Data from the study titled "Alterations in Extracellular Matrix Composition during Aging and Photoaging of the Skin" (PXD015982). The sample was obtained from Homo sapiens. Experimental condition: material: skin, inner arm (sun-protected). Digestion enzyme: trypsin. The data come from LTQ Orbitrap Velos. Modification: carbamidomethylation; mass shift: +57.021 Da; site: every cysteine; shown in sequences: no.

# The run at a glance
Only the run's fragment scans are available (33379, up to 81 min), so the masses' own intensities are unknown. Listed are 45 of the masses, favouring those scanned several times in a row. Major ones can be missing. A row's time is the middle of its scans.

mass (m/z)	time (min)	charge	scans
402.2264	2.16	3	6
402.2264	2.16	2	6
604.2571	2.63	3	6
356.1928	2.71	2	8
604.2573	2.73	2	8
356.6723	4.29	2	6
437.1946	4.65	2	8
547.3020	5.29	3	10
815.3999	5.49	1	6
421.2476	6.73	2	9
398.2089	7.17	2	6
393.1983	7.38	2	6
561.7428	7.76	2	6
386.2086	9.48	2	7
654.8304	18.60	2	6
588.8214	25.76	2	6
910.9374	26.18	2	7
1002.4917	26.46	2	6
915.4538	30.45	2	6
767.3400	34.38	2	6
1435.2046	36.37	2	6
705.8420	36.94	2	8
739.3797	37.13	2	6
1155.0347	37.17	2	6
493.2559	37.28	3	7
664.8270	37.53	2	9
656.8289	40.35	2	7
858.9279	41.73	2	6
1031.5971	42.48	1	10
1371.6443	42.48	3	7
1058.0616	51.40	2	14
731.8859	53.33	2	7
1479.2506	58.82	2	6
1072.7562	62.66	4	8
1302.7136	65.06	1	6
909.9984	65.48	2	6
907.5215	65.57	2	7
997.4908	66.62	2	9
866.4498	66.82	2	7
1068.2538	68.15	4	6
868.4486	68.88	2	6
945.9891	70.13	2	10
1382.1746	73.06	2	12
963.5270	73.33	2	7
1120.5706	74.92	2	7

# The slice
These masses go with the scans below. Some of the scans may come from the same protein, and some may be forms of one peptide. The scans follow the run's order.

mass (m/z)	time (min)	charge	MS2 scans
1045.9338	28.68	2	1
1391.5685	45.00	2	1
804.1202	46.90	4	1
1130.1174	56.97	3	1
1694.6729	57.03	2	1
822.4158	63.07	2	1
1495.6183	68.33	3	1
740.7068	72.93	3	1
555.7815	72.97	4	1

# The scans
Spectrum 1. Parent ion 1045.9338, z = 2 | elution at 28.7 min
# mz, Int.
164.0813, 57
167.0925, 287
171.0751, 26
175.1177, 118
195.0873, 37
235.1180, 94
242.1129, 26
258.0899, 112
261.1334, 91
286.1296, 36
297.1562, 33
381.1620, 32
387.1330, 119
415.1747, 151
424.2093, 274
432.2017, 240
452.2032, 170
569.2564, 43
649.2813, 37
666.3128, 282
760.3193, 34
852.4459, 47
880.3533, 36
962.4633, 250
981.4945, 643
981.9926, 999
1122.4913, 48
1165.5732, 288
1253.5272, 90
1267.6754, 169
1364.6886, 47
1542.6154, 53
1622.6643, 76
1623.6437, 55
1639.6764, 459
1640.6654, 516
Proposed sequence: AWGHPCEMCPAQPHPCR - 0.99
Protein: Fibrillin-1 (FBN1, P35555)
Peaks accounted for: 1639.6764 (y13) | 666.3128 (y5) | 424.2093 (a4) | 962.4633 (y8) | 432.2017 (y3) | 452.2032 (b4) | 415.1747 (y3-NH3) | 387.1330 (int. PCE) | 175.1177 (y1) | 1253.5272 (y10) | 1542.6154 (y12) | 1122.4913 (y9) | 569.2564 (y4) | 649.2813 (y5-NH3) | 880.3533 (y14-NH3 2+) | 297.1562 (int. PAQ)

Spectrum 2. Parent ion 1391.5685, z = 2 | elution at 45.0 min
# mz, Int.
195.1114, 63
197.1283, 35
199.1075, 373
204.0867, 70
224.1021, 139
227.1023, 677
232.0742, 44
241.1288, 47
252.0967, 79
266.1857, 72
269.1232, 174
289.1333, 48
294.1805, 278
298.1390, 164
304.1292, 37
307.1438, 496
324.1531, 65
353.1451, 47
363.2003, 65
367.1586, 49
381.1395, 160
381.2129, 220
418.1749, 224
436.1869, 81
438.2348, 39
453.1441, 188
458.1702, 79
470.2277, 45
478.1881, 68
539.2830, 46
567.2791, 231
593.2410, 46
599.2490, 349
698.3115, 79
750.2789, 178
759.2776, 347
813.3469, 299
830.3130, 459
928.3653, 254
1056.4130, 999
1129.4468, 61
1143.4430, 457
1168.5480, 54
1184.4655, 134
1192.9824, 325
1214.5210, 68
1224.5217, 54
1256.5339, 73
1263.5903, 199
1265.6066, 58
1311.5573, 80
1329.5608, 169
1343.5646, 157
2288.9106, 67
Proposed sequence: GNPEPPVSGEMDDNSLSPEACYECK - 0.90
Protein: Fibrillin-1 (FBN1, P35555)
Peaks accounted for: 1056.4130 (y8) | 227.1023 (int. PE) | 307.1438 (y2) | 830.3130 (y6) | 1143.4430 (y9) | 199.1075 (int. PE-CO) | 599.2490 (y4) | 759.2776 (y5) | 1192.9824 (y21 2+) | 294.1805 (int. PPV) | 567.2791 (int. PPVSGE) | 418.1749 (y3-H2O) | 381.2129 (int. PPVS) | 453.1441 (int. CYE) | 750.2789 (int. PEACYE) | 269.1232 (b3) | 298.1390 (int. PEA) | 381.1395 (b4-NH3) | 1343.5646 (y11) | 1184.4655 (y21-NH3 2+) | 436.1869 (y3) | 458.1702 (int. PEAC) | 252.0967 (b3-NH3) | 1256.5339 (y10) | 478.1881 (b5-NH3) | 324.1531 (int. PEP) | 195.1114 (int. PP) | 289.1333 (y2-H2O) | 241.1288 (a3) | 470.2277 (int. PVSGE) | 232.0742 (int. AC) | 438.2348 (int. PPVSG) | 197.1283 (int. PV)

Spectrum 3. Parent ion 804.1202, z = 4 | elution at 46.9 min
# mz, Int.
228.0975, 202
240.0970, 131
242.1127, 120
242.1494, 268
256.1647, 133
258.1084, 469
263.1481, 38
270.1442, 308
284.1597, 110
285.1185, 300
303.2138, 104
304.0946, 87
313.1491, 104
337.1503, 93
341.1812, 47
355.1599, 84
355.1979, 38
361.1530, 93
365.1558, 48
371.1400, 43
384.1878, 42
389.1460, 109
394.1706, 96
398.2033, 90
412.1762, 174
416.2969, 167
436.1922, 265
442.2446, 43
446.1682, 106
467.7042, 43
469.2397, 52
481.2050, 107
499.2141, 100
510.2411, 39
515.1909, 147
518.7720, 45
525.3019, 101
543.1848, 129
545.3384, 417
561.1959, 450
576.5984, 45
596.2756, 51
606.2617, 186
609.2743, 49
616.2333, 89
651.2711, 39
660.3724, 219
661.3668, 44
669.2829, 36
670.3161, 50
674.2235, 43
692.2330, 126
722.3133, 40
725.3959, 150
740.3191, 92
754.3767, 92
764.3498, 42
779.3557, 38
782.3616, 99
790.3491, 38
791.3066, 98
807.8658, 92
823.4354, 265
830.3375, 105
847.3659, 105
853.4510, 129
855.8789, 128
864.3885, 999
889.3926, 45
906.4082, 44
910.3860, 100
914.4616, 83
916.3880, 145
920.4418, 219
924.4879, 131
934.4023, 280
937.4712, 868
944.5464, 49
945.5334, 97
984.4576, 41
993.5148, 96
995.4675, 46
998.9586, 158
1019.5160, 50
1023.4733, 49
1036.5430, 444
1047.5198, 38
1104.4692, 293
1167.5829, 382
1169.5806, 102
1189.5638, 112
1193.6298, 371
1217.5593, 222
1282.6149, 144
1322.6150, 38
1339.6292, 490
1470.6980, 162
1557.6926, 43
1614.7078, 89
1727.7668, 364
Proposed sequence: GHP(+15.99)GAP(+15.99)GPSGSP(+15.99)GLP(+15.99)GVP(+15.99)GSMGDMVNYDEIKR - 0.70
Protein: Collagen alpha-1(XVI) chain (COL16A1, Q07092), if the peptide is right
Peaks accounted for: 864.3885 (y15 2+) | 937.4712 (y7) | 1339.6292 (y11) | 258.1084 (int. GSP(+15.99)) | 561.1959 (int. P(+15.99)GSMGD) | 1036.5430 (y8) | 545.3384 (y4) | 1167.5829 (y9) | 1727.7668 (y15) | 270.1442 (int. P(+15.99)GV) | 1104.4692 (b13) | 934.4023 (b11) | 436.1922 (b5) | 823.4354 (y6) | 1217.5593 (b14) | 920.4418 (y7-NH3) | 660.3724 (y5) | 606.2617 (b7) | 416.2969 (y3) | 998.9586 (y18 2+) | 916.3880 (b11-H2O) | 1282.6149 (y10) | 240.0970 (int. GSP(+15.99)-H2O) | 855.8789 (y15-NH3 2+) | 242.1127 (int. P(+15.99)GA) | 1189.5638 (a14) | 284.1597 (int. P(+15.99)GL) | 389.1460 (int. P(+15.99)GSM) | 446.1682 (int. P(+15.99)GSMG) | 847.3659 (b10) | 303.2138 (y2) | 499.2141 (int. P(+15.99)GPSGS) | 807.8658 (y14 2+) | 1614.7078 (y14) | 304.0946 (int. MGD) | 355.1599 (int. P(+15.99)GAP(+15.99)) | 469.2397 (y7 2+) | 1019.5160 (y8-NH3) | 670.3161 (y11 2+) | 609.2743 (b14 2+) | 365.1558 (b4) | 341.1812 (int. GLP(+15.99)G) | 576.5984 (y15 3+) | 518.7720 (y8 2+) | 906.4082 (a11) | 1557.6926 (y13) | 467.7042 (b11 2+) | 1322.6150 (y11-NH3) | 779.3557 (y13 2+) | 790.3491 (b9)

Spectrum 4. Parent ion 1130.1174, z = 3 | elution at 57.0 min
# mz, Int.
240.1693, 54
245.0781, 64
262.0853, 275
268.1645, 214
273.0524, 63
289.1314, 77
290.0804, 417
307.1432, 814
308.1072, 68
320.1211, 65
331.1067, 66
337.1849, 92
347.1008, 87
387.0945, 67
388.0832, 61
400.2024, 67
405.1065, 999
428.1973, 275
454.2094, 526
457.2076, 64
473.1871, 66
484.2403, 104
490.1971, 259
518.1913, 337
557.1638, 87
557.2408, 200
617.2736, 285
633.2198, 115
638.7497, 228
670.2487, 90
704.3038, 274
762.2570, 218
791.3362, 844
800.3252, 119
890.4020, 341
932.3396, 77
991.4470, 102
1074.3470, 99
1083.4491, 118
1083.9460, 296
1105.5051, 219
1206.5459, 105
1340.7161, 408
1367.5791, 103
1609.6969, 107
Proposed sequence: CEDIDECSTIPGICEGGECTNTVSSYFCK - 0.99
Protein: Fibrillin-1 (FBN1, P35555)
Peaks accounted for: 405.1065 (b3) | 791.3362 (y6) | 307.1432 (y2) | 454.2094 (y3) | 290.0804 (b2) | 890.4020 (y7) | 518.1913 (b4) | 1083.9460 (y19 2+ isotope) | 617.2736 (y4) | 262.0853 (a2) | 428.1973 (int. PGIC) | 704.3038 (y5) | 490.1971 (a4) | 1105.5051 (y9) | 762.2570 (b6) | 268.1645 (int. IPG) | 557.2408 (int. PGICE) | 1083.4491 (y19 2+) | 633.2198 (b5) | 1206.5459 (y10) | 991.4470 (y8) | 347.1008 (int. CEG) | 289.1314 (y2-H2O) | 308.1072 (int. FC) | 387.0945 (b3-H2O) | 473.1871 (int. EDID) | 245.0781 (int. ED)

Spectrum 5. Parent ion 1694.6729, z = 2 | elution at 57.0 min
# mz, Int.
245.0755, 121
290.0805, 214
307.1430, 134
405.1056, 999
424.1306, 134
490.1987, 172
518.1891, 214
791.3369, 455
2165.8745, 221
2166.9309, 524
The same neutral mass as scan 4, at another charge and at about the same time. Recurring here: that scan's b2, b3, b4, y2 and y6.
Proposed sequence: CEDIDECSTIPGICEGGECTNTVSSYFCK - 0.60
Protein: Fibrillin-1 (FBN1, P35555), if the peptide is right
Peaks accounted for: 405.1056 (b3) | 791.3369 (y6) | 2165.8745 (y19) | 518.1891 (b4) | 290.0805 (b2) | 307.1430 (y2) | 245.0755 (int. ED)

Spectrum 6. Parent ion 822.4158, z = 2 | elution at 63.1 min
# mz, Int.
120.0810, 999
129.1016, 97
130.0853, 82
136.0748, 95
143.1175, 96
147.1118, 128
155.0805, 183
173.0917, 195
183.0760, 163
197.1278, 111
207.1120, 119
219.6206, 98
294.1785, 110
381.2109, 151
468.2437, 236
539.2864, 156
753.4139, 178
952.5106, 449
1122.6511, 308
Proposed sequence: EASSFGIAQTLASSFK - 0.90
Protein: Exophilin-5 (EXPH5, Q8NEV8)
Peaks accounted for: 120.0810 (imm(F)) | 952.5106 (y9) | 468.2437 (y4) | 173.0917 (a2) | 753.4139 (y7) | 183.0760 (b2-H2O) | 539.2864 (y5) | 381.2109 (y3) | 147.1118 (y1) | 294.1785 (y2) | 129.1016 (y1-H2O) | 130.0853 (y1-NH3)

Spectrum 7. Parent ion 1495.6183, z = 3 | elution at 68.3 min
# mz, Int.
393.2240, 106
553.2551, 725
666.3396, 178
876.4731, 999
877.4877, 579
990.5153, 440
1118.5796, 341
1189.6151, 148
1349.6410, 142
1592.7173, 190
Proposed sequence: NVIGGFECTCEEGFEPGPM(+15.99)M(+15.99)TCEDINECAQNPLLCAFR - 0.60
Protein: Fibrillin-1 (FBN1, P35555), if the peptide is right
Peaks accounted for: 876.4731 (y7) | 553.2551 (y4) | 990.5153 (y8) | 1118.5796 (y9) | 1592.7173 (y13) | 666.3396 (y5) | 1189.6151 (y10) | 1349.6410 (y11) | 393.2240 (y3)

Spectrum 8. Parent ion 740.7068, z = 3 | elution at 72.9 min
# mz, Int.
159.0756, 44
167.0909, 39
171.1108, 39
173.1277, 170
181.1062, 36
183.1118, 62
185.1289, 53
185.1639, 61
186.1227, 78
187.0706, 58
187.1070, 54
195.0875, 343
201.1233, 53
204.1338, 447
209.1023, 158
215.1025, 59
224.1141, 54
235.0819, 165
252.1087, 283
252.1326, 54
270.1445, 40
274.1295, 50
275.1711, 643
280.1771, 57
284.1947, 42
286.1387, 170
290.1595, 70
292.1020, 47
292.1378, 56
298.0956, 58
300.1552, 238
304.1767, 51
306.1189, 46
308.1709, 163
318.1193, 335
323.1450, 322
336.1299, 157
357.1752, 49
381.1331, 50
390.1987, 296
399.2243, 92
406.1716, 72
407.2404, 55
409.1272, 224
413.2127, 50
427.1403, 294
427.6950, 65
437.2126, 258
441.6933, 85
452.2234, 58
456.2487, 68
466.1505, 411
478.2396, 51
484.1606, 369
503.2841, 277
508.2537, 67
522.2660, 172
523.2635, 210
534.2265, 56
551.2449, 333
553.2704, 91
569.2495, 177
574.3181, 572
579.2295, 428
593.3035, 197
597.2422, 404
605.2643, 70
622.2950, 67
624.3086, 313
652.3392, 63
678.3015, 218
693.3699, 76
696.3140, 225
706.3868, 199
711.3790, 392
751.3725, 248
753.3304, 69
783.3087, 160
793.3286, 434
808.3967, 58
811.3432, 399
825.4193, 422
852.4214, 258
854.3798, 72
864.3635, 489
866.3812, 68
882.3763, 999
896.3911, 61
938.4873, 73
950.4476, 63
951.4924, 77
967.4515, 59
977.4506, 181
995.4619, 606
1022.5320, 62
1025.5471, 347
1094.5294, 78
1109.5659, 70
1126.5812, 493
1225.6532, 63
Proposed sequence: ECHGLVDALVTSINHALDAGK - 0.99
Protein: Plakophilin-3 (PKP3, Q9Y446)
Peaks accounted for: 882.3763 (b8) | 275.1711 (y3) | 995.4619 (b9) | 574.3181 (y6) | 1126.5812 (y11) | 864.3635 (b8-H2O) | 204.1338 (y2) | 793.3286 (b7-H2O) | 579.2295 (b5-H2O) | 825.4193 (y8) | 466.1505 (b4-H2O) | 597.2422 (b5) | 811.3432 (b7) | 711.3790 (y7) | 484.1606 (b4) | 1025.5471 (y10) | 195.0875 (int. HG) | 323.1450 (int. NHA) | 390.1987 (y4) | 427.1403 (b3) | 252.1087 (int. NH) | 503.2841 (y5) | 437.2126 (int. HALD) | 300.1552 (int. DAL) | 696.3140 (b6) | 409.1272 (b3-H2O) | 678.3015 (b6-H2O) | 977.4506 (b9-H2O) | 569.2495 (a5) | 173.1277 (int. VT-CO) | 286.1387 (int. VDA) | 308.1709 (int. HGL) | 209.1023 (int. HA) | 399.2243 (int. LVDA) | 441.6933 (b8 2+) | 186.1227 (y2-H2O) | 1094.5294 (b10) | 693.3699 (y7-H2O) | 406.1716 (b7 2+) | 854.3798 (a8) | 1109.5659 (y11-NH3) | 1225.6532 (y12) | 183.1118 (int. VT-H2O) | 215.1025 (int. VD) | 808.3967 (y8-NH3) | 187.0706 (int. DA) | 298.0956 (int. CH) | 452.2234 (int. SINH) | 407.2404 (int. HGLV) | 187.1070 (y2-NH3) | 224.1141 (int. NH-CO) | 201.1233 (int. VT) | 185.1289 (int. AL) | 413.2127 (y8 2+) | 357.1752 (int. LDAG) | 159.0756 (int. DA-CO) | 284.1947 (int. ALV) | 167.0909 (int. HG-CO) | 171.1108 (int. GL)

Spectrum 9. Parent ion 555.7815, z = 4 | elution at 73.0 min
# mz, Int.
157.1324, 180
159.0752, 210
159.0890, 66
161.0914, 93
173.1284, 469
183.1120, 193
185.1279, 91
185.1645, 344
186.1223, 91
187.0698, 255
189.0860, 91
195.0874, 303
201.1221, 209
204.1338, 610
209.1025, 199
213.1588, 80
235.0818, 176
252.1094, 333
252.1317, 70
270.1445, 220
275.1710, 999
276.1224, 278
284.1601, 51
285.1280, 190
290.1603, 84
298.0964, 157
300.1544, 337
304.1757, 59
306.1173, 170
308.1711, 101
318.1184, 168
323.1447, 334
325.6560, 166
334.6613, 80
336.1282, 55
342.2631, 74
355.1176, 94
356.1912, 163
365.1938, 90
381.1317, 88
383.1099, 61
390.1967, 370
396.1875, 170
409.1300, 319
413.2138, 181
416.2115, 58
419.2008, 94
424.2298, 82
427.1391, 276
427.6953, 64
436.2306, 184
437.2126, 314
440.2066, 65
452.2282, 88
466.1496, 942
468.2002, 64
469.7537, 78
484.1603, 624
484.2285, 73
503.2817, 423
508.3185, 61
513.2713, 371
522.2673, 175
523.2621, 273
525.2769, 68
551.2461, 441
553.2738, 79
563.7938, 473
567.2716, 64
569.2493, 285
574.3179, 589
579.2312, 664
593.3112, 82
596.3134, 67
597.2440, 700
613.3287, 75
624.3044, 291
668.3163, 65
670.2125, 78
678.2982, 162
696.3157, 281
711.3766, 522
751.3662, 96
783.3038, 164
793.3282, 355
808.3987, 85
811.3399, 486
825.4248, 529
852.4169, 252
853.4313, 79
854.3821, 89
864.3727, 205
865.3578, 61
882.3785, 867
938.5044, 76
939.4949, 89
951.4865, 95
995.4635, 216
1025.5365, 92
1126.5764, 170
Same neutral mass as scan 8, in a different charge state and at about the same time. Shared peaks include scan 8's y4, y5, y6, y7, y8, y8 2+, y10 and y11.
Proposed sequence: ECHGLVDALVTSINHALDAGK - 0.99
Protein: Plakophilin-3 (PKP3, Q9Y446)
Peaks accounted for: 275.1710 (y3) | 466.1496 (b4-H2O) | 882.3785 (b8) | 597.2440 (b5) | 579.2312 (b5-H2O) | 484.1603 (b4) | 204.1338 (y2) | 574.3179 (y6) | 825.4248 (y8) | 711.3766 (y7) | 811.3399 (b7) | 563.7938 (y11 2+) | 173.1284 (int. VT-CO) | 503.2817 (y5) | 513.2713 (y10 2+) | 390.1967 (y4) | 793.3282 (b7-H2O) | 185.1645 (int. LV-CO) | 300.1544 (int. DAL) | 323.1447 (int. NHA) | 252.1094 (int. NH) | 409.1300 (b3-H2O) | 437.2126 (int. HALD) | 195.0874 (int. HG) | 569.2493 (a5) | 696.3157 (b6) | 427.1391 (b3) | 187.0698 (int. DA) | 995.4635 (b9) | 159.0752 (int. DA-CO) | 201.1221 (int. VT) | 864.3727 (b8-H2O) | 209.1025 (int. HA) | 183.1120 (int. VT-H2O) | 436.2306 (int. INHA) | 413.2138 (y8 2+) | 157.1324 (int. AL-CO) | 1126.5764 (y11) | 356.1912 (y7 2+) | 678.2982 (b6-H2O) | 298.0964 (int. CH) | 308.1711 (int. HGL) | 355.1176 (int. CHG) | 161.0914 (int. TS-CO) | 1025.5365 (y10) | 186.1223 (y2-H2O) | 189.0860 (int. TS) | 185.1279 (int. AL) | 365.1938 (int. INH) | 854.3821 (a8) | 452.2282 (int. SINH) | 808.3987 (y8-NH3) | 213.1588 (int. LV) | 469.7537 (y9 2+) | 938.5044 (y9) | 613.3287 (y12 2+) | 668.3163 (a6) | 468.2002 (int. CHGL) | 416.2115 (int. TSIN)

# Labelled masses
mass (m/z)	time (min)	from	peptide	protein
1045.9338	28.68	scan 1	AWGHPCEMCPAQPHPCR	FBN1
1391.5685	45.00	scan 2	GNPEPPVSGEMDDNSLSPEACYECK	FBN1
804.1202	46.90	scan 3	GHP(+15.99)GAP(+15.99)GPSGSP(+15.99)GLP(+15.99)GVP(+15.99)GSMGDMVNYDEIKR (uncertain)	COL16A1, if the peptide is right
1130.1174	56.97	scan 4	CEDIDECSTIPGICEGGECTNTVSSYFCK	FBN1
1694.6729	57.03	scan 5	CEDIDECSTIPGICEGGECTNTVSSYFCK (uncertain)	FBN1, if the peptide is right
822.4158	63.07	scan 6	EASSFGIAQTLASSFK	EXPH5
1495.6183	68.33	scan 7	NVIGGFECTCEEGFEPGPM(+15.99)M(+15.99)TCEDINECAQNPLLCAFR (uncertain)	FBN1, if the peptide is right
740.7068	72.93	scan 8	ECHGLVDALVTSINHALDAGK	PKP3
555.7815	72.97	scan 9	ECHGLVDALVTSINHALDAGK	PKP3

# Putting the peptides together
- Scans 1, 2 and 4: 3 peptides of Fibrillin-1 (FBN1, P35555). These scans cover residues 216-232, 286-314 and 2695-2719 of its 2871 residues. Scans 5 and 7 may belong here too.